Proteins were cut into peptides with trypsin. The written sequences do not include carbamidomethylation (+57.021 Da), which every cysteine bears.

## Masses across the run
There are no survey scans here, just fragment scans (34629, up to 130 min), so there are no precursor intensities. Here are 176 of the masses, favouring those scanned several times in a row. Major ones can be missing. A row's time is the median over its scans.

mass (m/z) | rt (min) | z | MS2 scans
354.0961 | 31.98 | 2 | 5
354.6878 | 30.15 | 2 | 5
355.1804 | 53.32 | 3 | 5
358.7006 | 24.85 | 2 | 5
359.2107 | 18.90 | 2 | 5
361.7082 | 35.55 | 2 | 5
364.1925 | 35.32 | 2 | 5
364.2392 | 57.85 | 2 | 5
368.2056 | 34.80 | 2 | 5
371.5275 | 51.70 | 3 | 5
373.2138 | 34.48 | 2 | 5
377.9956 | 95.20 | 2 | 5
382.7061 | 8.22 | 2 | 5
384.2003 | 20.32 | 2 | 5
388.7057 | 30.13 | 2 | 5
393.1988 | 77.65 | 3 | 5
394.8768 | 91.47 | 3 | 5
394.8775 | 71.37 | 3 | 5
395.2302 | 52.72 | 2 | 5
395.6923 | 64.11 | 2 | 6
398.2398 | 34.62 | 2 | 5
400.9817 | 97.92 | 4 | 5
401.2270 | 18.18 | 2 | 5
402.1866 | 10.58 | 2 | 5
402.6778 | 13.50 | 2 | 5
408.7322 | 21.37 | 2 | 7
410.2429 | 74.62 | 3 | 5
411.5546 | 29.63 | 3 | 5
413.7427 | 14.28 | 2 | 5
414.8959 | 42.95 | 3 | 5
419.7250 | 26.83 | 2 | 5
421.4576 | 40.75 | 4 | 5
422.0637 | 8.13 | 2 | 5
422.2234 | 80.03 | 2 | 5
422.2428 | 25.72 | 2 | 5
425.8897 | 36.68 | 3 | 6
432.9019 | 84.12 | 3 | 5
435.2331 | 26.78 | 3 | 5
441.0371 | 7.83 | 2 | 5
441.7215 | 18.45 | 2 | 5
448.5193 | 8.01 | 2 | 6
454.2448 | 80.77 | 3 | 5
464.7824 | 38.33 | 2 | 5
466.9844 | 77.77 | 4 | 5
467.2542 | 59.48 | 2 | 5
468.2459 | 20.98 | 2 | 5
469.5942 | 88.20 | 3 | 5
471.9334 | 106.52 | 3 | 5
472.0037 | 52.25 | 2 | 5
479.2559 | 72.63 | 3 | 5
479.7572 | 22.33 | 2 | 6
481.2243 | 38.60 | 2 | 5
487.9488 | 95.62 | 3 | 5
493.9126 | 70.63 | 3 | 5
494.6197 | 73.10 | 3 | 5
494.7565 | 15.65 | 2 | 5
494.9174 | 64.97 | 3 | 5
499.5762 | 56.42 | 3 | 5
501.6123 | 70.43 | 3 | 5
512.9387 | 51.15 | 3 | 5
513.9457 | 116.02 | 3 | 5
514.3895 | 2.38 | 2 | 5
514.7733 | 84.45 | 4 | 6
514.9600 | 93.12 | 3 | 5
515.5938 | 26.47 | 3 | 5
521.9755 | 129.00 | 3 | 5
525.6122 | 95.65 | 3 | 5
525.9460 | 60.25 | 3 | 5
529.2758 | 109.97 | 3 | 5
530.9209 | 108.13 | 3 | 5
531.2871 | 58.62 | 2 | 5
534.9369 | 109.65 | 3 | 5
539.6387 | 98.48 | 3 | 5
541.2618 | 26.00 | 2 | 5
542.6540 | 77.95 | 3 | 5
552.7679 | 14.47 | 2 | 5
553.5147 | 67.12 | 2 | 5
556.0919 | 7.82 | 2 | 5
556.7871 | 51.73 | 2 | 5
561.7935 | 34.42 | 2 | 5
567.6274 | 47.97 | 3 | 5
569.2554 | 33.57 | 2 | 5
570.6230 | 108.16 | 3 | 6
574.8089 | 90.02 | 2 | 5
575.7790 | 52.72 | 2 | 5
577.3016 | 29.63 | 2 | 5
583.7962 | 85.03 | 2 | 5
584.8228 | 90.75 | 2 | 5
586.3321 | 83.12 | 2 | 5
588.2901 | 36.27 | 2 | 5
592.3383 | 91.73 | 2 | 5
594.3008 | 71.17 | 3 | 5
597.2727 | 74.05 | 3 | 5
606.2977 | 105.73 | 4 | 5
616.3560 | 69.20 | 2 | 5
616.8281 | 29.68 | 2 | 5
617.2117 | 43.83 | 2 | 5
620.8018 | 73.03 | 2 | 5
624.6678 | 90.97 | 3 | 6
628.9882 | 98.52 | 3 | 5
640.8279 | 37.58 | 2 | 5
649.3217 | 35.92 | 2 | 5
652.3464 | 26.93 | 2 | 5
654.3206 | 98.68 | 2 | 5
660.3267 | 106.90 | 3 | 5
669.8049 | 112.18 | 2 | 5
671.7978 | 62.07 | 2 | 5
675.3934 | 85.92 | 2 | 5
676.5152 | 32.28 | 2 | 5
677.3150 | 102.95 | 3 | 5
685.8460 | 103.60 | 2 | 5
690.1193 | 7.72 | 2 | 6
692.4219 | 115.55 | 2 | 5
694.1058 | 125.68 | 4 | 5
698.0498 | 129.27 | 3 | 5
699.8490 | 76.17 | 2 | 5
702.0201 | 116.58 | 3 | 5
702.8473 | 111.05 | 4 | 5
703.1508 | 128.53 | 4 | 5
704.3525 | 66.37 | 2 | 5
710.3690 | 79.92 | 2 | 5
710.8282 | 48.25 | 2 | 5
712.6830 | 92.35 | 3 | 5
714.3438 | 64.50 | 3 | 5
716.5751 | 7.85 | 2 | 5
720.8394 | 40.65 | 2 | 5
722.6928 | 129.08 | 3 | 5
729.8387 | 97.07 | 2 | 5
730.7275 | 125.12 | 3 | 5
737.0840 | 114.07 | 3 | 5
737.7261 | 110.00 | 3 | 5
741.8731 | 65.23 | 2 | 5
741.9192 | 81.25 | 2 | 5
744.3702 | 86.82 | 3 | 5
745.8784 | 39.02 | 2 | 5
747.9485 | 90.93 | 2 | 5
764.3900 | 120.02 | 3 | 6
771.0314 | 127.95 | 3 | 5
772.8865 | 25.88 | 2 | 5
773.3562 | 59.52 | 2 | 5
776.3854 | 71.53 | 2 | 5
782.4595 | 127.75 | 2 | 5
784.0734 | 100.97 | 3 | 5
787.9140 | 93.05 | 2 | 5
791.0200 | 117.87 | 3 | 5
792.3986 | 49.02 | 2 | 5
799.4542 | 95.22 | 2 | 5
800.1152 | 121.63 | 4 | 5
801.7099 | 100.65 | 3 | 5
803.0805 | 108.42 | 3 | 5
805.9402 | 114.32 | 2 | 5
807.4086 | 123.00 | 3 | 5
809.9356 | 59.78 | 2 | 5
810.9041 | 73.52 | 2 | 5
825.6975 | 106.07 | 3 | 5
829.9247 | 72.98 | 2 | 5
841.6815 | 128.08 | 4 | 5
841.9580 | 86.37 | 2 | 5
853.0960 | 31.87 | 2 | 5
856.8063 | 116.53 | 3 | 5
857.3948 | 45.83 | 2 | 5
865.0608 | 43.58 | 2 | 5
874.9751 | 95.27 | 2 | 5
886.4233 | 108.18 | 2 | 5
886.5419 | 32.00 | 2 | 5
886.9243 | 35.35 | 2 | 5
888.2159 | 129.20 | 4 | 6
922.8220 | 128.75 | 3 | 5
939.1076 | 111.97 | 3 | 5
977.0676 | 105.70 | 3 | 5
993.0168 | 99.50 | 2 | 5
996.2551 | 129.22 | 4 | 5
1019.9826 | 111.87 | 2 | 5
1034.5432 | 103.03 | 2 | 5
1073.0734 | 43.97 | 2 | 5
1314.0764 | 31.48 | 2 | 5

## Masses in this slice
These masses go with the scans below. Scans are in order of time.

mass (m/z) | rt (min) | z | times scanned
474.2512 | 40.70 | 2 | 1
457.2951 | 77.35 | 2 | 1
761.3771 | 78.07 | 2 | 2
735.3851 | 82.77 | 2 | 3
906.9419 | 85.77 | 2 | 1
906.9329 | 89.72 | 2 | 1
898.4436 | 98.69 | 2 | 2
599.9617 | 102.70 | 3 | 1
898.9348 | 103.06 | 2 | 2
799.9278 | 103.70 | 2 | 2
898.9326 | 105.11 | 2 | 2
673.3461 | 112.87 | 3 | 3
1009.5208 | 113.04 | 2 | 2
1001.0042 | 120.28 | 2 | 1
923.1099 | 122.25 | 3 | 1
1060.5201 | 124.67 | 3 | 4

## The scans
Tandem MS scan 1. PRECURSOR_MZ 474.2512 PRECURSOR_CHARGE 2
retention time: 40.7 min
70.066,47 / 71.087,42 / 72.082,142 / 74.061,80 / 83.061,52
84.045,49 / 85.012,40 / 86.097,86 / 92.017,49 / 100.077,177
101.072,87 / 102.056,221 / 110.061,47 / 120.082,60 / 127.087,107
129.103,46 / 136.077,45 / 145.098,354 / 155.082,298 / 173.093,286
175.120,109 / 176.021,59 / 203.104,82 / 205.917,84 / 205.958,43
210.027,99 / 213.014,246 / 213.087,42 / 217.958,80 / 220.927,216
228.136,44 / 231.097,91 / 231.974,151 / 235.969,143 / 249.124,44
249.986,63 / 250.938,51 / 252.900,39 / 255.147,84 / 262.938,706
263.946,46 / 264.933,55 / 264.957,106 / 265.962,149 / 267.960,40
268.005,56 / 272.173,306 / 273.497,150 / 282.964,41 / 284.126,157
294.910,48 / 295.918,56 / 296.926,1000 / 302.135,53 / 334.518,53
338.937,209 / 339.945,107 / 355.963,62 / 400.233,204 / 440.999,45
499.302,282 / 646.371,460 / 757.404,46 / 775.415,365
What each peak is:
| m/z | ion |
|---|---|
| 175.120 | y1 +R |
| 272.173 | y2 +P |
| 400.233 | y3 +Q |
| 499.302 | y4 +V |
| 646.371 | y5 +F |
| 775.415 | y6 +E |
| 173.093 | b2 +AT |
| 302.135 | b3 +E |
| 255.147 | y2-NH3 |
| 757.404 | y6-H2O |
| 155.082 | b2-H2O |
| 284.126 | b3-H2O |
| 145.098 | a2 |
| 70.066 | imm(P) |
| 72.082 | imm(V) |
| 74.061 | imm(T) |
| 84.045 | imm(E-H2O) |
| 101.072 | imm(Q) |
| 102.056 | imm(E) |
| 120.082 | imm(F) |
Interpretation: ATEFVQPR
Conf.: secure

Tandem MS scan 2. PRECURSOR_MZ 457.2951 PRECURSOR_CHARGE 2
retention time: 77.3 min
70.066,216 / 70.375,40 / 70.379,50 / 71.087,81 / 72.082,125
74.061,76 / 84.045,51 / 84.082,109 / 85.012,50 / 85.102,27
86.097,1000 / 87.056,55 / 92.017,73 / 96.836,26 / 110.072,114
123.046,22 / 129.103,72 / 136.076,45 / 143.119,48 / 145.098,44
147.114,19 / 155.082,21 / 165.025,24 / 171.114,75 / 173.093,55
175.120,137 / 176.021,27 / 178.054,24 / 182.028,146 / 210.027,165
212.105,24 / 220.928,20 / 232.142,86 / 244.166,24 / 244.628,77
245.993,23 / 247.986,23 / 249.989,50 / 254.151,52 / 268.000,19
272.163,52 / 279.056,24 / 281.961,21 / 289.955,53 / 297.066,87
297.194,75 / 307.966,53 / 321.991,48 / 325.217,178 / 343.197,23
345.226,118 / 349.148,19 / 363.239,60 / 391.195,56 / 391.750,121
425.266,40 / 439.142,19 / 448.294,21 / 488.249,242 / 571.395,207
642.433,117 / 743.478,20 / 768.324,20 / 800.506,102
What each peak is:
| m/z | ion |
|---|---|
| 175.120 | y1 +R |
| 232.142 | y2 +G |
| 345.226 | y3 +L |
| 571.395 | y5 +IL |
| 642.433 | y6 +A |
| 743.478 | y7 +T |
| 800.506 | y8 +G |
| 171.114 | b2 +LG |
| 272.163 | b3 +T |
| 343.197 | b4 +A |
| 363.239 | y7-H2O++ |
| 391.750 | y8-H2O++ |
| 254.151 | b3-H2O |
| 143.119 | a2 |
| 244.166 | a3 |
| 448.294 | prec-H2O++ |
| 145.098 | internal-TA-CO |
| 155.082 | internal-TA-H2O |
| 173.093 | internal-TA |
| 74.061 | imm(T) |
| 86.097 | imm(L/I) |
Interpretation: LGTAILLGR
Conf.: probable
Lower-ranked matches: LGTALLLGR (outside chance)

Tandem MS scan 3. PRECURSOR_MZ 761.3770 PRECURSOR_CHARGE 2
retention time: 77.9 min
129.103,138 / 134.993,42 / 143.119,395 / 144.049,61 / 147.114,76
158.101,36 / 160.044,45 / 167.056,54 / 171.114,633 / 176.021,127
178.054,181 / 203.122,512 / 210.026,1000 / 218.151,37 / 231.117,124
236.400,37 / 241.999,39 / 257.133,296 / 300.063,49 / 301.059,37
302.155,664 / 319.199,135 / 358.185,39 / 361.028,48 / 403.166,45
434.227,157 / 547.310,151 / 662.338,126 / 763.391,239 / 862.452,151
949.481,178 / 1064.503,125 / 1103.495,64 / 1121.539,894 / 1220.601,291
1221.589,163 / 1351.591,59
What each peak is:
| m/z | ion |
|---|---|
| 147.114 | y1 +K |
| 218.151 | y2 +A |
| 319.199 | y3 +T |
| 434.227 | y4 +D |
| 547.310 | y5 +I |
| 662.338 | y6 +D |
| 763.391 | y7 +T |
| 862.452 | y8 +V |
| 949.481 | y9 +S |
| 1121.539 | y11 +GD |
| 1220.601 | y12 +V |
| 171.114 | b2 +AV |
| 302.155 | b3 +M |
| 129.103 | y1-H2O |
| 143.119 | a2 |
| 203.122 | internal-VM-CO |
| 231.117 | internal-VM |
| 403.166 | internal-MVGD |
Interpretation: AVMVGDSVTDIDTAK
Conf.: secure

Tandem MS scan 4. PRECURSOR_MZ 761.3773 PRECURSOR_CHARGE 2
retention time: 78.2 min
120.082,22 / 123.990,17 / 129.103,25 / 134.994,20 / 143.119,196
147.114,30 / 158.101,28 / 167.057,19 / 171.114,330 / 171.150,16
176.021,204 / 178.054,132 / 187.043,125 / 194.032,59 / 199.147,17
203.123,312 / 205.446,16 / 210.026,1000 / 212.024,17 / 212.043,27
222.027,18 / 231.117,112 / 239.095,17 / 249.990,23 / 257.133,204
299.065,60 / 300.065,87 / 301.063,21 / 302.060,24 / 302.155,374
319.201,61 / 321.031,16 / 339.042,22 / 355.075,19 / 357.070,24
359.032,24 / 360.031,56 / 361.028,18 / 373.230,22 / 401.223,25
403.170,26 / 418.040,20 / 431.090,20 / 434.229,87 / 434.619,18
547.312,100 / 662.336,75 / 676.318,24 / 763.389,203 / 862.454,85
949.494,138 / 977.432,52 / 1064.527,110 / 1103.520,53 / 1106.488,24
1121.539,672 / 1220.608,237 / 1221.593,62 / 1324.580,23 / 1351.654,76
Same precursor as scan 3 and at about the same time. Recurring here: that scan's y4, y5, y6, y7, y8, y9, y11 and y12.
What each peak is:
| m/z | ion |
|---|---|
| 147.114 | y1 +K |
| 319.201 | y3 +TA |
| 434.229 | y4 +D |
| 547.312 | y5 +I |
| 662.336 | y6 +D |
| 763.389 | y7 +T |
| 862.454 | y8 +V |
| 949.494 | y9 +S |
| 1064.527 | y10 +D |
| 1121.539 | y11 +G |
| 1220.608 | y12 +V |
| 1351.654 | y13 +M |
| 676.318 | y13++ |
| 171.114 | b2 +AV |
| 302.155 | b3 +M |
| 401.223 | b4 +V |
| 129.103 | y1-H2O |
| 1103.520 | y11-H2O |
| 143.119 | a2 |
| 373.230 | a4 |
| 203.123 | internal-VM-CO |
| 231.117 | internal-VM |
| 403.170 | internal-MVGD |
Interpretation: AVMVGDSVTDIDTAK
Conf.: secure

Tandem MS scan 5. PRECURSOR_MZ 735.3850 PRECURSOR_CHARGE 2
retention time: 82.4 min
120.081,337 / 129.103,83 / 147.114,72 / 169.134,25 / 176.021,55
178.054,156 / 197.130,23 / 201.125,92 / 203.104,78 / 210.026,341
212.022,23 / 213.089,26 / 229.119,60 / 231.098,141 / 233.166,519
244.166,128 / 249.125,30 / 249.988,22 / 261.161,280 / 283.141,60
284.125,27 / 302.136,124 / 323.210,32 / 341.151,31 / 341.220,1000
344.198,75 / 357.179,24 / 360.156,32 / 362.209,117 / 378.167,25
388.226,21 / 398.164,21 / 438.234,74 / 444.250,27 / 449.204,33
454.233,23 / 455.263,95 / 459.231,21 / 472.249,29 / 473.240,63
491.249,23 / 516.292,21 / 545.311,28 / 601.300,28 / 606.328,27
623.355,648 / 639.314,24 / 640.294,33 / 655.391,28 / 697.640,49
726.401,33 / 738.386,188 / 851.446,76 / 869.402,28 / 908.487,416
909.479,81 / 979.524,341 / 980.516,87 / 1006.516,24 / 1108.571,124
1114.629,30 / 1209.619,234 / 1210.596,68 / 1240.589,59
What each peak is:
| m/z | ion |
|---|---|
| 147.114 | y1 +K |
| 244.166 | y2 +P |
| 341.220 | y3 +P |
| 455.263 | y4 +N |
| 623.355 | y6 +PA |
| 738.386 | y7 +D |
| 908.487 | y9 +GL |
| 979.524 | y10 +A |
| 1108.571 | y11 +E |
| 1209.619 | y12 +T |
| 261.161 | b2 +LF |
| 362.209 | b3 +T |
| 491.249 | b4 +E |
| 129.103 | y1-H2O |
| 323.210 | y3-H2O |
| 438.234 | y4-NH3 |
| 606.328 | y6-NH3 |
| 344.198 | b3-H2O |
| 473.240 | b4-H2O |
| 601.300 | b6-H2O |
| 233.166 | a2 |
| 201.125 | internal-LD-CO |
| 203.104 | internal-TE-CO |
| 213.089 | internal-DP |
| 229.119 | internal-LD |
| 231.098 | internal-TE |
| 249.125 | internal-FT |
| 283.141 | internal-PAN |
| 284.125 | internal-DPA |
| 302.136 | internal-TEA |
| 357.179 | internal-AGLD |
| 360.156 | internal-FTE-H2O |
| 378.167 | internal-FTE |
| 449.204 | internal-FTEA |
| 120.081 | imm(F) |
Interpretation: LFTEAGLDPANPPK
Conf.: secure

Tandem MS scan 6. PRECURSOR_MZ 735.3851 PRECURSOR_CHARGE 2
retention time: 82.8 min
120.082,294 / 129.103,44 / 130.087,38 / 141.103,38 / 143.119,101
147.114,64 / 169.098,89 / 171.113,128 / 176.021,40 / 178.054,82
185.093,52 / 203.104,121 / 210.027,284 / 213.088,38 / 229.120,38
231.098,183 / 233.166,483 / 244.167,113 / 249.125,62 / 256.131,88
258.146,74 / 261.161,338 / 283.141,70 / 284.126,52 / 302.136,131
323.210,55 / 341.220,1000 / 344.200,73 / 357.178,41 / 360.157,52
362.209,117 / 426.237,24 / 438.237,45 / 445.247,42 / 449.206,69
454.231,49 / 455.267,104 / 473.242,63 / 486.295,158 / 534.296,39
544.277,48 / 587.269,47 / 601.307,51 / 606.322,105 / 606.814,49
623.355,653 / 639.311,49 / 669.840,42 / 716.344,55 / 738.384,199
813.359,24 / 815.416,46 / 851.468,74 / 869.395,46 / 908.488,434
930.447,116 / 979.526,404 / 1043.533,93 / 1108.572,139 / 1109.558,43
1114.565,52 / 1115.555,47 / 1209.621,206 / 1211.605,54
The same precursor as scan 5 and at about the same time. Shared peaks include that scan's y3, y4, y6, y7, y9, y10, y11 and y12.
What each peak is:
| m/z | ion |
|---|---|
| 147.114 | y1 +K |
| 244.167 | y2 +P |
| 341.220 | y3 +P |
| 455.267 | y4 +N |
| 623.355 | y6 +PA |
| 738.384 | y7 +D |
| 851.468 | y8 +L |
| 426.237 | y8++ |
| 908.488 | y9 +G |
| 979.526 | y10 +A |
| 1108.572 | y11 +E |
| 1209.621 | y12 +T |
| 261.161 | b2 +LF |
| 362.209 | b3 +T |
| 129.103 | y1-H2O |
| 130.087 | y1-NH3 |
| 323.210 | y3-H2O |
| 438.237 | y4-NH3 |
| 669.840 | y13-H2O++ |
| 344.200 | b3-H2O |
| 473.242 | b4-H2O |
| 544.277 | b5-H2O |
| 601.307 | b6-H2O |
| 233.166 | a2 |
| 141.103 | internal-PA-CO |
| 169.098 | internal-PA |
| 185.093 | internal-DP-CO |
| 203.104 | internal-TE-CO |
| 213.088 | internal-DP |
| 229.120 | internal-LD |
| 231.098 | internal-TE |
| 249.125 | internal-FT |
| 283.141 | internal-PAN |
| 284.126 | internal-DPA |
| 302.136 | internal-TEA |
| 357.178 | internal-AGLD |
| 449.206 | internal-FTEA |
| 120.082 | imm(F) |
Interpretation: LFTEAGLDPANPPK
Conf.: secure
Another precursor seems to contribute: AVSPALDVDDPIEK/2 at m/z 734.88, with b2 171.113, b3 258.146, y4 486.295, y7 815.416, y8 930.447, y9 1043.533, y10 1114.565

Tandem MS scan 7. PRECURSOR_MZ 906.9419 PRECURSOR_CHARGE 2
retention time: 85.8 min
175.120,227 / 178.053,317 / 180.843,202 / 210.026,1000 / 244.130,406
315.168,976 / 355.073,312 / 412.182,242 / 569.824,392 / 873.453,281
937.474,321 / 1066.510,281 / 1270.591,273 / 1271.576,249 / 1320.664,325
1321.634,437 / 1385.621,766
What each peak is:
| m/z | ion |
|---|---|
| 175.120 | y1 +R |
| 1066.510 | y9 |
| 1270.591 | y11 +GF |
| 1385.621 | y12 +N[Deamidated] |
| 244.130 | b3 +SGV |
| 315.168 | b4 +A |
Interpretation: SGVAIN[Deamidated]GFEGGQM[Oxidation]PLYR
Conf.: uncertain
Lower-ranked matches: SGVAINGFEGGQM[Oxidation]PLYR as its M+1 isotope (outside chance); SGVAINGFEGGQM[Oxidation]PIYR as its M+1 isotope (outside chance)

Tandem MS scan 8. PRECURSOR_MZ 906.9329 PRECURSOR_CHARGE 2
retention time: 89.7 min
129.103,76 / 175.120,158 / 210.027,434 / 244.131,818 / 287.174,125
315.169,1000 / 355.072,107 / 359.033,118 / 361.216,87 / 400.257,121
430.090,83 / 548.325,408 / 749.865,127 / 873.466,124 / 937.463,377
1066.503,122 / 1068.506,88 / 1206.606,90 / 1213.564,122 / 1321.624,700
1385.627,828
What each peak is:
| m/z | ion |
|---|---|
| 175.120 | y1 +R |
| 548.325 | y4 +PLY |
| 937.463 | y8 |
| 1066.503 | y9 +E |
| 1213.564 | y10 +F |
| 1385.627 | y12 +N[Deamidated]G |
| 749.865 | y13++ +I |
| 244.131 | b3 +SGV |
| 315.169 | b4 +A |
| 873.466 | y8-CH4SO |
| 1206.606 | y11-CH4SO |
| 1321.624 | y12-CH4SO |
| 287.174 | a4 |
Interpretation: SGVAIN[Deamidated]GFEGGQM[Oxidation]PLYR
Conf.: probable

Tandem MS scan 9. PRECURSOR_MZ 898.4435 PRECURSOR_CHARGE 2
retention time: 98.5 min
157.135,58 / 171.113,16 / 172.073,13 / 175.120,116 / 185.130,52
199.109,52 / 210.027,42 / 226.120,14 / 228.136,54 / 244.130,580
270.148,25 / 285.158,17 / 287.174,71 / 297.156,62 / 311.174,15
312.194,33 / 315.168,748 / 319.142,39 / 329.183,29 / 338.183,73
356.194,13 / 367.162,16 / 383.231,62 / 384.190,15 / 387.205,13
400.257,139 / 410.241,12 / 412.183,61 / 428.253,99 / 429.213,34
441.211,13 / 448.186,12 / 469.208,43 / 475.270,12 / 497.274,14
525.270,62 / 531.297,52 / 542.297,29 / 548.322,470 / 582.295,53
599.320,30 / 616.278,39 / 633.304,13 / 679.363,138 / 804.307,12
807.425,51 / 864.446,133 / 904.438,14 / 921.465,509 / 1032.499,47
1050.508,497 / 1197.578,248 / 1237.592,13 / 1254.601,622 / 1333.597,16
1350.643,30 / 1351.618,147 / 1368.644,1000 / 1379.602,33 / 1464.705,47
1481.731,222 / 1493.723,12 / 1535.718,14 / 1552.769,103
Compared with scan 8, this peptide measures about 16.98 Da lighter. The peaks in common include that scan's b3, b4, y1 and y4. Shifted by that mass: that scan's y12 to 1368.644.
What each peak is:
| m/z | ion |
|---|---|
| 175.120 | y1 +R |
| 338.183 | y2 +Y |
| 548.322 | y4 +PL |
| 679.363 | y5 +M |
| 807.425 | y6 +Q |
| 864.446 | y7 +G |
| 921.465 | y8 +G |
| 1050.508 | y9 +E |
| 1197.578 | y10 +F |
| 1254.601 | y11 +G |
| 1368.644 | y12 +N |
| 1481.731 | y13 +I |
| 1552.769 | y14 +A |
| 244.130 | b3 +SGV |
| 315.168 | b4 +A |
| 428.253 | b5 +I |
| 542.297 | b6 +N |
| 599.320 | b7 +G |
| 531.297 | y4-NH3 |
| 904.438 | y8-NH3 |
| 1032.499 | y9-H2O |
| 1350.643 | y12-H2O |
| 1351.618 | y12-NH3 |
| 1464.705 | y13-NH3 |
| 226.120 | b3-H2O |
| 297.156 | b4-H2O |
| 410.241 | b5-H2O |
| 525.270 | b6-NH3 |
| 582.295 | b7-NH3 |
| 287.174 | a4 |
| 400.257 | a5 |
| 157.135 | internal-AI-CO |
| 171.113 | internal-VA |
| 172.073 | internal-NG |
| 185.130 | internal-AI |
| 228.136 | internal-IN |
| 285.158 | internal-ING |
| 319.142 | internal-NGF |
| 356.194 | internal-AING |
| 448.186 | internal-NGFE |
Interpretation: SGVAINGFEGGQMPLYR
Conf.: probable
Lower-ranked matches: SGVAINGFEGGQMPIYR (outside chance)

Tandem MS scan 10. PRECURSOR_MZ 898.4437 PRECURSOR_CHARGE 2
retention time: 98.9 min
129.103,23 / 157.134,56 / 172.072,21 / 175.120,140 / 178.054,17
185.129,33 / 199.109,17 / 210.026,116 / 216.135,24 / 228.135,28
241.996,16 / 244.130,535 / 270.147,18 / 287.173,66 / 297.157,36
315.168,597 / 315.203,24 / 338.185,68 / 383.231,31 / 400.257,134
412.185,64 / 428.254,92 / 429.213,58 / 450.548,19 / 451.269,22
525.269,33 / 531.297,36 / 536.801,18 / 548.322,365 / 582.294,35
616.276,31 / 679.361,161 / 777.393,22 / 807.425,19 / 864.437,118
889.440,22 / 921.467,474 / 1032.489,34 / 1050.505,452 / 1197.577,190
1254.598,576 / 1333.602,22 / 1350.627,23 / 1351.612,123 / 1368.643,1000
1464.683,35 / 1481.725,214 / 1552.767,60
Same precursor as scan 9 and at about the same time. Recurring here: that scan's y7, y8, y9, y10, y11, y12, y13 and y14.
What each peak is:
| m/z | ion |
|---|---|
| 175.120 | y1 +R |
| 338.185 | y2 +Y |
| 451.269 | y3 +L |
| 548.322 | y4 +P |
| 679.361 | y5 +M |
| 807.425 | y6 +Q |
| 864.437 | y7 +G |
| 921.467 | y8 +G |
| 1050.505 | y9 +E |
| 1197.577 | y10 +F |
| 1254.598 | y11 +G |
| 1368.643 | y12 +N |
| 1481.725 | y13 +I |
| 1552.767 | y14 +A |
| 244.130 | b3 +SGV |
| 315.168 | b4 +A |
| 428.254 | b5 +I |
| 531.297 | y4-NH3 |
| 1032.489 | y9-H2O |
| 1350.627 | y12-H2O |
| 1351.612 | y12-NH3 |
| 297.157 | b4-H2O |
| 525.269 | b6-NH3 |
| 582.294 | b7-NH3 |
| 216.135 | a3 |
| 287.173 | a4 |
| 400.257 | a5 |
| 889.440 | prec-H2O++ |
| 157.134 | internal-AI-CO |
| 172.072 | internal-NG |
| 185.129 | internal-AI |
| 228.135 | internal-IN |
Interpretation: SGVAINGFEGGQMPLYR
Conf.: probable
Lower-ranked matches: SGVAINGFEGGQMPIYR (outside chance)

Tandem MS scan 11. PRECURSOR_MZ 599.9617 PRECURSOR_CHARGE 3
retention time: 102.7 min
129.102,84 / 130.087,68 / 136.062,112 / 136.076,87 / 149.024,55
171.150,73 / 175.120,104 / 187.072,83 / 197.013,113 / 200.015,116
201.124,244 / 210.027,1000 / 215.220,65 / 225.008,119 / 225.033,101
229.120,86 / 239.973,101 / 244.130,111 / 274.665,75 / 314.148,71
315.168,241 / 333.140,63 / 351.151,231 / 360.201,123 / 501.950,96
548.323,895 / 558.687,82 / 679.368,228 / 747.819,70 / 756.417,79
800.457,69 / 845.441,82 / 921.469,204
What each peak is:
| m/z | ion |
|---|---|
| 175.120 | y1 +R |
| 548.323 | y4 +PLY |
| 274.665 | y4++ |
| 679.368 | y5 +M |
| 921.469 | y8 +GGQ |
| 244.130 | b3 +SGV |
| 315.168 | b4 +A |
| 136.076 | imm(Y) |
Interpretation: SGVAIN[Deamidated]GFEGGQMPLYR as its M+1 isotope
Conf.: probable

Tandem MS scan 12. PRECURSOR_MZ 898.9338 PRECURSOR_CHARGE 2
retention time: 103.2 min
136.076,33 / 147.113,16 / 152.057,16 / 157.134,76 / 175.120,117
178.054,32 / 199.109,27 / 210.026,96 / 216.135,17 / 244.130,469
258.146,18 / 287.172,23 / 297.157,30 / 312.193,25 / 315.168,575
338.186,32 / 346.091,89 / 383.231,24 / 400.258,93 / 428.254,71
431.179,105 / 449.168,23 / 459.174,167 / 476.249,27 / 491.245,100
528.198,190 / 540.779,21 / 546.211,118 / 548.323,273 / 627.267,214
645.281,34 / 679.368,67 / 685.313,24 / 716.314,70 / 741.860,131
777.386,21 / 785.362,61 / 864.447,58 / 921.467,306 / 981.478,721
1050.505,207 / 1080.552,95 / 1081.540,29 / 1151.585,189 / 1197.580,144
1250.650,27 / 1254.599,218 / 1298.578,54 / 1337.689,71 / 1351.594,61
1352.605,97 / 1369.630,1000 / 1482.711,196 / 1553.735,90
What each peak is:
| m/z | ion |
|---|---|
| 175.120 | y1 +R |
| 338.186 | y2 +Y |
| 548.323 | y4 +PL |
| 679.368 | y5 +M |
| 864.447 | y7 +GQ |
| 921.467 | y8 +G |
| 1050.505 | y9 +E |
| 1197.580 | y10 +F |
| 1254.599 | y11 +G |
| 1369.630 | y12 +N[Deamidated] |
| 685.313 | y12++ |
| 1482.711 | y13 +I |
| 741.860 | y13++ |
| 1553.735 | y14 +A |
| 777.386 | y14++ |
| 244.130 | b3 +SGV |
| 315.168 | b4 +A |
| 428.254 | b5 +I |
| 1352.605 | y12-NH3 |
| 297.157 | b4-H2O |
| 216.135 | a3 |
| 287.172 | a4 |
| 400.258 | a5 |
| 449.168 | internal-N[Deamidated]GFE |
| 136.076 | imm(Y) |
Interpretation: SGVAIN[Deamidated]GFEGGQMPLYR
Conf.: uncertain
Lower-ranked matches: SGVAIN[Deamidated]GFEGGQMPIYR (uncertain)

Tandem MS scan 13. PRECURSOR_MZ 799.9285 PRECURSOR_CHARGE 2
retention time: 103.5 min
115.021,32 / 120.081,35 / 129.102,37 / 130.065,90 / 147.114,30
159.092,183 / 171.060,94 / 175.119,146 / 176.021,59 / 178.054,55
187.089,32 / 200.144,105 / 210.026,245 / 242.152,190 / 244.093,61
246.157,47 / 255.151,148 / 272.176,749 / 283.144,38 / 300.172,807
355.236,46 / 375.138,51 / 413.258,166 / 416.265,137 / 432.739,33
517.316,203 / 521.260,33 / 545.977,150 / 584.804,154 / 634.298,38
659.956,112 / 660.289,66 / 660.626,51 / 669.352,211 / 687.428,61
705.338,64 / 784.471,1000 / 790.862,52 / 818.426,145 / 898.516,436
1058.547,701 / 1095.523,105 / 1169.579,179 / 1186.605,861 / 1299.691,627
What each peak is:
| m/z | ion |
|---|---|
| 175.119 | y1 +R |
| 246.157 | y2 +A |
| 416.265 | y4 +GL |
| 517.316 | y5 +T |
| 784.471 | y8 +PGL |
| 898.516 | y9 +N |
| 1058.547 | y10 +C |
| 1186.605 | y11 +Q |
| 1299.691 | y12 +I |
| 300.172 | b2 +WL |
| 413.258 | b3 +I |
| 521.260 | y10-NH3++ |
| 1169.579 | y11-NH3 |
| 584.804 | y11-H2O++ |
| 272.176 | a2 |
| 242.152 | internal-IQ |
| 355.236 | internal-LIQ |
| 159.092 | imm(W) |
Interpretation: WLIQCNPGLTGLAR
Conf.: secure

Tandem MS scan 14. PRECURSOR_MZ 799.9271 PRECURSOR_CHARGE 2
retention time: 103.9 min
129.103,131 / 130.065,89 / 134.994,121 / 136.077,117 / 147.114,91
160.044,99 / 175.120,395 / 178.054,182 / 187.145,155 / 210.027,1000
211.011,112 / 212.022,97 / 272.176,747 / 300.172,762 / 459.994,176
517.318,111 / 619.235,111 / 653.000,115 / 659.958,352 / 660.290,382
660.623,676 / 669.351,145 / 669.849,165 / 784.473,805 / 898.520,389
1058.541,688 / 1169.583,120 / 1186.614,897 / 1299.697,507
The same precursor as scan 13 and at about the same time. Shared peaks include scan 13's b2, y1, y5, y8, y9, y10, y11 and y12.
What each peak is:
| m/z | ion |
|---|---|
| 175.120 | y1 +R |
| 517.318 | y5 |
| 784.473 | y8 +PGL |
| 898.520 | y9 +N |
| 1058.541 | y10 +C |
| 1186.614 | y11 +Q |
| 1299.697 | y12 +I |
| 300.172 | b2 +WL |
| 1169.583 | y11-NH3 |
| 272.176 | a2 |
Interpretation: WLIQCNPGLTGLAR
Conf.: secure

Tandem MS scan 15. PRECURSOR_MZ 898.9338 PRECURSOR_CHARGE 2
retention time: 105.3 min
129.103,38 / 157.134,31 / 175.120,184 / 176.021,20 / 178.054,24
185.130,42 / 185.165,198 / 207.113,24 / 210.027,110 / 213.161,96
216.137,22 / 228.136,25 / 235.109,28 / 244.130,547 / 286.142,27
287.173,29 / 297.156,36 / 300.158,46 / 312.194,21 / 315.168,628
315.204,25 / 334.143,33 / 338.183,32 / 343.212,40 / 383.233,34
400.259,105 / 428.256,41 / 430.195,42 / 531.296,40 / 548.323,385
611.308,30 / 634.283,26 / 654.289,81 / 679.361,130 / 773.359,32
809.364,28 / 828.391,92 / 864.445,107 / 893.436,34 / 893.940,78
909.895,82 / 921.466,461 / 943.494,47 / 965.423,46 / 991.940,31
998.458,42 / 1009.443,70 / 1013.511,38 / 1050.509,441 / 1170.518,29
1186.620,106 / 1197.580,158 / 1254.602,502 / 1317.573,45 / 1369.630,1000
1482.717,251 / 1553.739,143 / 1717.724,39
What each peak is:
| m/z | ion |
|---|---|
| 175.120 | y1 +R |
| 338.183 | y2 +Y |
| 548.323 | y4 +PL |
| 679.361 | y5 +M |
| 864.445 | y7 +GQ |
| 921.466 | y8 +G |
| 1050.509 | y9 +E |
| 1197.580 | y10 +F |
| 1254.602 | y11 +G |
| 1369.630 | y12 +N[Deamidated] |
| 1482.717 | y13 +I |
| 1553.739 | y14 +A |
| 244.130 | b3 +SGV |
| 315.168 | b4 +A |
| 428.256 | b5 +I |
| 531.296 | y4-NH3 |
| 297.156 | b4-H2O |
| 216.137 | a3 |
| 287.173 | a4 |
| 400.259 | a5 |
| 157.134 | internal-AI-CO |
| 185.130 | internal-AI |
| 228.136 | internal-GVA |
| 286.142 | internal-IN[Deamidated]G |
| 300.158 | internal-AIN[Deamidated] |
| 334.143 | internal-GFE |
Interpretation: SGVAIN[Deamidated]GFEGGQMPLYR
Conf.: uncertain
Lower-ranked matches: SGVAIN[Deamidated]GFEGGQMPIYR (uncertain)

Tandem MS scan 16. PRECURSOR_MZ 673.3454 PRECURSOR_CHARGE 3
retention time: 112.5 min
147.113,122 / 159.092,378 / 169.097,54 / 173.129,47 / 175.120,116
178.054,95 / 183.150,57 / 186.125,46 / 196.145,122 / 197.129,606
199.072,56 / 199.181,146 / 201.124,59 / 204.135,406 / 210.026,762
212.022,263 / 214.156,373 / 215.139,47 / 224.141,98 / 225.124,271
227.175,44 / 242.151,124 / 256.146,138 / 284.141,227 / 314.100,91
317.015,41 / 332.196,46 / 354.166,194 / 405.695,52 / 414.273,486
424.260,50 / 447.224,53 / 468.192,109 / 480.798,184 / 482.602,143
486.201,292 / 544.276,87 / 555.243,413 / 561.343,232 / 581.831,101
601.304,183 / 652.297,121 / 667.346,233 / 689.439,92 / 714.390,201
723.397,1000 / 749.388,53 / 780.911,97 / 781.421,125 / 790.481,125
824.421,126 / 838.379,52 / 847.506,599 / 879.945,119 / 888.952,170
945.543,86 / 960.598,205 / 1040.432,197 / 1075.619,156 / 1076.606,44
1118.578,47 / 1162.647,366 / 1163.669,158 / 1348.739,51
What each peak is:
| m/z | ion |
|---|---|
| 147.113 | y1 +K |
| 204.135 | y2 +G |
| 414.273 | y4 +PI |
| 561.343 | y5 +F |
| 689.439 | y6 +K |
| 790.481 | y7 +T |
| 847.506 | y8 +G |
| 424.260 | y8++ |
| 960.598 | y9 +I |
| 480.798 | y9++ |
| 1075.619 | y10 +D |
| 1162.647 | y11 +S |
| 581.831 | y11++ |
| 1348.739 | y12 +W |
| 723.397 | y13++ +P |
| 780.911 | y14++ +D |
| 824.421 | y15++ +S |
| 888.952 | y16++ +E |
| 242.151 | b2 +QL |
| 186.125 | y2-H2O |
| 714.390 | y13-H2O++ |
| 879.945 | y16-H2O++ |
| 224.141 | b2-H2O |
| 225.124 | b2-NH3 |
| 354.166 | b3-NH3 |
| 555.243 | b5-H2O |
| 652.297 | b6-H2O |
| 838.379 | b7-H2O |
| 1040.432 | b9-H2O |
| 214.156 | a2 |
| 667.346 | prec-H2O+++ |
| 256.146 | internal-PW-CO |
| 284.141 | internal-PW |
| 486.201 | internal-SDPW |
| 159.092 | imm(W) |
Interpretation: QLESDPWSDIGTKFPIGK
Conf.: secure

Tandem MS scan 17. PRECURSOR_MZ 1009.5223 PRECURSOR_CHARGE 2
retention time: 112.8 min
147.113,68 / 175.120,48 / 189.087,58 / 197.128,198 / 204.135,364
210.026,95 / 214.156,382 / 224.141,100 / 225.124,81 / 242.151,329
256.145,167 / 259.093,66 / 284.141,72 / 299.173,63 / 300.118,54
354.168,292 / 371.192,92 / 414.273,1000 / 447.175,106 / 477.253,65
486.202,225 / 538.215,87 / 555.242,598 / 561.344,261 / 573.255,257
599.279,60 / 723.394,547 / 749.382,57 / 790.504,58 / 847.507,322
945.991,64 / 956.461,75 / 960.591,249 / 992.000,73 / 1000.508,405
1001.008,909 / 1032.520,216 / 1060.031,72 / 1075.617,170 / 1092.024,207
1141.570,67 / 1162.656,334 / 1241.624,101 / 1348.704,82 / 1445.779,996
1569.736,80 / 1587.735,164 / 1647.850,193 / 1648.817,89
The same neutral mass as scan 16, at another charge and at about the same time. Shared peaks include scan 16's y2, y4, y5, y8, y9, y10, y11 and y13++.
What each peak is:
| m/z | ion |
|---|---|
| 147.113 | y1 +K |
| 204.135 | y2 +G |
| 414.273 | y4 +PI |
| 561.344 | y5 +F |
| 847.507 | y8 +GTK |
| 960.591 | y9 +I |
| 1075.617 | y10 +D |
| 1162.656 | y11 +S |
| 1445.779 | y13 +PW |
| 723.394 | y13++ |
| 1647.850 | y15 +SD |
| 242.151 | b2 +QL |
| 371.192 | b3 +E |
| 573.255 | b5 +SD |
| 224.141 | b2-H2O |
| 225.124 | b2-NH3 |
| 354.168 | b3-NH3 |
| 555.242 | b5-H2O |
| 1587.735 | b14-NH3 |
| 214.156 | a2 |
| 1000.508 | prec-H2O++ |
| 1001.008 | prec-NH3++ |
| 256.145 | internal-PW-CO |
| 284.141 | internal-PW |
| 300.118 | internal-SDP |
| 486.202 | internal-SDPW |
Interpretation: QLESDPWSDIGTKFPIGK
Conf.: probable

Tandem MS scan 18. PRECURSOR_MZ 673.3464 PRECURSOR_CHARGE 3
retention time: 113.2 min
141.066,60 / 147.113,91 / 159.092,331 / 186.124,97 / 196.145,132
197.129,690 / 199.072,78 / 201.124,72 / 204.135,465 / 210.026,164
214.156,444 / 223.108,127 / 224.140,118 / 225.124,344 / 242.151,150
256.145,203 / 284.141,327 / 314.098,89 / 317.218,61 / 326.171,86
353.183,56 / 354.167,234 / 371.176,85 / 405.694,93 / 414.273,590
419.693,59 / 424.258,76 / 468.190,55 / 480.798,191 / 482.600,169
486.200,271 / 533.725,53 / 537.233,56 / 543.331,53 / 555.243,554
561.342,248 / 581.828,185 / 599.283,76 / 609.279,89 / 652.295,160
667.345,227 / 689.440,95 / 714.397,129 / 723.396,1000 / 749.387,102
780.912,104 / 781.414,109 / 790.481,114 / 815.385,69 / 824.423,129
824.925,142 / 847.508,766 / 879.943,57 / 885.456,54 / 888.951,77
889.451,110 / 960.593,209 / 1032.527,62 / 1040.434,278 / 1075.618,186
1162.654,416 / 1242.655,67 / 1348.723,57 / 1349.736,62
Same precursor as scan 16. Recurring here: scan 16's y10, y11, y11++, y12, y13++, y14++, y15++ and y16++.
What each peak is:
| m/z | ion |
|---|---|
| 147.113 | y1 +K |
| 204.135 | y2 +G |
| 317.218 | y3 +I |
| 414.273 | y4 +P |
| 561.342 | y5 +F |
| 689.440 | y6 +K |
| 790.481 | y7 +T |
| 847.508 | y8 +G |
| 424.258 | y8++ |
| 960.593 | y9 +I |
| 480.798 | y9++ |
| 1075.618 | y10 +D |
| 1162.654 | y11 +S |
| 581.828 | y11++ |
| 1348.723 | y12 +W |
| 723.396 | y13++ +P |
| 780.912 | y14++ +D |
| 824.423 | y15++ +S |
| 888.951 | y16++ +E |
| 242.151 | b2 +QL |
| 186.124 | y2-H2O |
| 714.397 | y13-H2O++ |
| 879.943 | y16-H2O++ |
| 224.140 | b2-H2O |
| 225.124 | b2-NH3 |
| 353.183 | b3-H2O |
| 354.167 | b3-NH3 |
| 555.243 | b5-H2O |
| 652.295 | b6-H2O |
| 1040.434 | b9-H2O |
| 214.156 | a2 |
| 667.345 | prec-H2O+++ |
| 256.145 | internal-PW-CO |
| 284.141 | internal-PW |
| 486.200 | internal-SDPW |
| 599.283 | internal-PWSDI |
| 159.092 | imm(W) |
| 781.414 | y14++ isotope |
| 824.925 | y15++ isotope |
| 889.451 | y16++ isotope |
| 1349.736 | y12 isotope |
Interpretation: QLESDPWSDIGTKFPIGK
Conf.: secure

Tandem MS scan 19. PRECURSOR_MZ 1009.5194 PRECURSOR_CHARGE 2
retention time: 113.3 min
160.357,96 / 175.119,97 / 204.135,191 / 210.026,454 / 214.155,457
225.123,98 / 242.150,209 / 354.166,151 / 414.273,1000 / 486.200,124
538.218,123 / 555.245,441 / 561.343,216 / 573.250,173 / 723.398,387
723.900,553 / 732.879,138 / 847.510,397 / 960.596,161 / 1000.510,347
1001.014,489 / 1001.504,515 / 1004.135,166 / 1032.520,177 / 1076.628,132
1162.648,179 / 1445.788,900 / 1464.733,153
The same precursor as scan 17 and at about the same time. The peaks in common include that scan's y2, y4, y5, y8, y9, y11, y13 and y13++.
What each peak is:
| m/z | ion |
|---|---|
| 204.135 | y2 +GK |
| 414.273 | y4 +PI |
| 561.343 | y5 +F |
| 847.510 | y8 +GTK |
| 960.596 | y9 +I |
| 1162.648 | y11 +SD |
| 1445.788 | y13 +PW |
| 723.398 | y13++ |
| 242.150 | b2 +QL |
| 573.250 | b5 +ESD |
| 225.123 | b2-NH3 |
| 354.166 | b3-NH3 |
| 555.245 | b5-H2O |
| 214.155 | a2 |
| 1000.510 | prec-H2O++ |
| 1001.014 | prec-NH3++ |
| 486.200 | internal-SDPW |
| 723.900 | y13++ isotope |
Interpretation: QLESDPWSDIGTKFPIGK
Conf.: probable

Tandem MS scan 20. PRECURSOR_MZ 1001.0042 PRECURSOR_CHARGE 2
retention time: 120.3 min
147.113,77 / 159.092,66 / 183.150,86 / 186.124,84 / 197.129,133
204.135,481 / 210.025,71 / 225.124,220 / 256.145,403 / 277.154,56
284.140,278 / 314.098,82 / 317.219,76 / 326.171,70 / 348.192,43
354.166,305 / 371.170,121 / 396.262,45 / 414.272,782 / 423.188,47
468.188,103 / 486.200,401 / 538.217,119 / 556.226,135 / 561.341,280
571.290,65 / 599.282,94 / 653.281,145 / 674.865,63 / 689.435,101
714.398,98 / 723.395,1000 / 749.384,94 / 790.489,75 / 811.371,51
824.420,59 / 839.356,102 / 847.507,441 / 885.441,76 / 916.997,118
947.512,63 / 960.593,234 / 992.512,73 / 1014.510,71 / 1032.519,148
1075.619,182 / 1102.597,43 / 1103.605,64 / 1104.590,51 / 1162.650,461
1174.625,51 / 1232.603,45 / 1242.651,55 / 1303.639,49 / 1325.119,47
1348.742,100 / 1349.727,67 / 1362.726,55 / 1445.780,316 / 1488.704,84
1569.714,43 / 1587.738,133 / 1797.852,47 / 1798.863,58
Compared with scan 16, the neutral mass is about 17.02 Da lighter. Shared peaks include that scan's y7, y8, y9, y10, y11, y12, y13++ and y15++. Moved by the same mass: scan 16's b2 to 225.124.
What each peak is:
| m/z | ion |
|---|---|
| 147.113 | y1 +K |
| 204.135 | y2 +G |
| 317.219 | y3 +I |
| 414.272 | y4 +P |
| 561.341 | y5 +F |
| 689.435 | y6 +K |
| 790.489 | y7 +T |
| 847.507 | y8 +G |
| 960.593 | y9 +I |
| 1075.619 | y10 +D |
| 1162.650 | y11 +S |
| 1348.742 | y12 +W |
| 674.865 | y12++ |
| 1445.780 | y13 +P |
| 723.395 | y13++ |
| 824.420 | y15++ +SD |
| 225.124 | b2 +[Gln->pyro-Glu]-QL |
| 354.166 | b3 +E |
| 556.226 | b5 +SD |
| 653.281 | b6 +P |
| 839.356 | b7 +W |
| 1587.738 | b14 |
| 186.124 | y2-H2O |
| 396.262 | y4-H2O |
| 423.188 | b4-H2O |
| 538.217 | b5-H2O |
| 1569.714 | b14-H2O |
| 197.129 | a2 |
| 326.171 | a3 |
| 256.145 | internal-PW-CO |
| 284.140 | internal-PW |
| 371.170 | internal-PWS |
| 486.200 | internal-SDPW |
| 599.282 | internal-PWSDI |
| 159.092 | imm(W) |
Interpretation: [Gln->pyro-Glu]-QLESDPWSDIGTKFPIGK
Conf.: secure

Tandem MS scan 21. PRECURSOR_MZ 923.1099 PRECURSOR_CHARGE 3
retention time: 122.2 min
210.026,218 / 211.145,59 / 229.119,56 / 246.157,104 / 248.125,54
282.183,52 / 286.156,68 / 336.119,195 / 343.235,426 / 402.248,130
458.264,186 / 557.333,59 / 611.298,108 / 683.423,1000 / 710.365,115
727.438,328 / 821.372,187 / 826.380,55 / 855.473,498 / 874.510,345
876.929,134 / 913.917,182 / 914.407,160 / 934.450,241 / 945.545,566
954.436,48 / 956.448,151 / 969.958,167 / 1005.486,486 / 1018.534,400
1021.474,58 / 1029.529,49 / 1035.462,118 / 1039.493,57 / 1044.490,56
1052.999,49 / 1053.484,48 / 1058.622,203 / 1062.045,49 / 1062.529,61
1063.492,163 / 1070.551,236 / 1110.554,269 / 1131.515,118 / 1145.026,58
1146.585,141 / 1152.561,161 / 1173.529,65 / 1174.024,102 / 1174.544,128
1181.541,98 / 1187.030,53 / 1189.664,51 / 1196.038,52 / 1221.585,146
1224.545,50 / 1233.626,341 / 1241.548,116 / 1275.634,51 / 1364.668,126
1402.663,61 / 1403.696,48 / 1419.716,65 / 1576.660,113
What each peak is:
| m/z | ion |
|---|---|
| 246.157 | y2 +AR |
| 402.248 | y4 +GV |
| 683.423 | y7 +PAL |
| 855.473 | y9 +GD |
| 1018.534 | y10 +Y |
| 1146.585 | y11 +Q |
| 1233.626 | y12 +S |
| 1364.668 | y13 +M |
| 821.372 | b7 |
| 934.450 | b8 +I |
| 1005.486 | b9 +A |
| 1152.561 | b10 +F |
| 1402.663 | b12 +SY |
| 1221.585 | b11-H2O |
| 611.298 | b11-H2O++ |
| 229.119 | internal-DI |
| 282.183 | internal-PAL |
| 336.119 | internal-YGD |
Interpretation: LGEKDYDIAFSYMSQYGDPALGVAR as its M+1 isotope
Conf.: secure

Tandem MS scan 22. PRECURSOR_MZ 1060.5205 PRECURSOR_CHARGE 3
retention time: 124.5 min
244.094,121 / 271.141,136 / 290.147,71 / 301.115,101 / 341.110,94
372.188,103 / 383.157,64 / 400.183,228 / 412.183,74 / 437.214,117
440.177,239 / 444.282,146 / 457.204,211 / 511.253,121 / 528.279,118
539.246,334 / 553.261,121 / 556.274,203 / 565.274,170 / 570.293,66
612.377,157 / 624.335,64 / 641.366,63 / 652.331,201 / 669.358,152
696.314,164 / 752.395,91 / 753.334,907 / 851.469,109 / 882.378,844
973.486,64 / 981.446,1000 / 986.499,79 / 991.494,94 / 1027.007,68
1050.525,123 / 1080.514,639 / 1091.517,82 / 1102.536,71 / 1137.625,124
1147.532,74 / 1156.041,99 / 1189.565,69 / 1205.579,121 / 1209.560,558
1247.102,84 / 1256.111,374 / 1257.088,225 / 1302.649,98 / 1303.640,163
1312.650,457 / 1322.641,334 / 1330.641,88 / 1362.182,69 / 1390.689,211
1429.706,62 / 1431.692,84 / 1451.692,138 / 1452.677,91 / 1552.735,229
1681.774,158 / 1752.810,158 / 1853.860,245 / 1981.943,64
What each peak is:
| m/z | ion |
|---|---|
| 290.147 | y2 +DR |
| 437.214 | y3 +F |
| 565.274 | y4 +Q |
| 696.314 | y5 +M |
| 753.334 | y6 +G |
| 882.378 | y7 +E |
| 981.446 | y8 +V |
| 1080.514 | y9 +V |
| 1209.560 | y10 +E |
| 1322.641 | y11 +L |
| 1451.692 | y12 +E |
| 1552.735 | y13 +T |
| 1681.774 | y14 +E |
| 1752.810 | y15 +A |
| 1853.860 | y16 +T |
| 1981.943 | y17 +K |
| 991.494 | y17++ |
| 1027.007 | y18++ +A |
| 1091.517 | y19++ +E |
| 1156.041 | y20++ +E |
| 1205.579 | y21++ +V |
| 1256.111 | y22++ +T |
| 1312.650 | y23++ +I |
| 1362.182 | y24++ +V |
| 1390.689 | y25++ +G |
| 271.141 | b3 +VGN |
| 400.183 | b4 +E |
| 457.204 | b5 +G |
| 556.274 | b6 +V |
| 669.358 | b7 +I |
| 1050.525 | b20++ |
| 1147.532 | y20-NH3++ |
| 1247.102 | y22-H2O++ |
| 1303.640 | y23-H2O++ |
| 383.157 | b4-NH3 |
| 440.177 | b5-NH3 |
| 539.246 | b6-NH3 |
| 652.331 | b7-NH3 |
| 752.395 | b8-H2O |
| 851.469 | b9-H2O |
| 372.188 | a4 |
| 528.279 | a6 |
| 641.366 | a7 |
| 244.094 | internal-NE |
| 301.115 | internal-GNE |
Interpretation: VGNEGVITVEEAKTAETELEVVEGMQFDR
Conf.: secure

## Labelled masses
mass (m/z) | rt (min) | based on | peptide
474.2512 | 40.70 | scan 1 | ATEFVQPR
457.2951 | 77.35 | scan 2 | LGTAILLGR
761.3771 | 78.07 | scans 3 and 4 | AVMVGDSVTDIDTAK
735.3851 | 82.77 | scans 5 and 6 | LFTEAGLDPANPPK
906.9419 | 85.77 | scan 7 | SGVAIN[Deamidated]GFEGGQM[Oxidation]PLYR (I or L uncertain)
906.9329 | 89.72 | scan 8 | SGVAIN[Deamidated]GFEGGQM[Oxidation]PLYR
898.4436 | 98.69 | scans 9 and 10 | SGVAINGFEGGQMPLYR
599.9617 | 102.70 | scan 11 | SGVAIN[Deamidated]GFEGGQMPLYR as its M+1 isotope
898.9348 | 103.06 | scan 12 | SGVAIN[Deamidated]GFEGGQMPLYR (I or L uncertain)
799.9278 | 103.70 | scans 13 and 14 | WLIQCNPGLTGLAR
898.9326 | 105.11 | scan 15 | SGVAIN[Deamidated]GFEGGQMPLYR (I or L uncertain)
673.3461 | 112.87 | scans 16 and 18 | QLESDPWSDIGTKFPIGK
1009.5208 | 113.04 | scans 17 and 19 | QLESDPWSDIGTKFPIGK
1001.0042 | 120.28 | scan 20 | [Gln->pyro-Glu]-QLESDPWSDIGTKFPIGK
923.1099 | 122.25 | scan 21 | LGEKDYDIAFSYMSQYGDPALGVAR as its M+1 isotope
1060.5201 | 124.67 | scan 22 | VGNEGVITVEEAKTAETELEVVEGMQFDR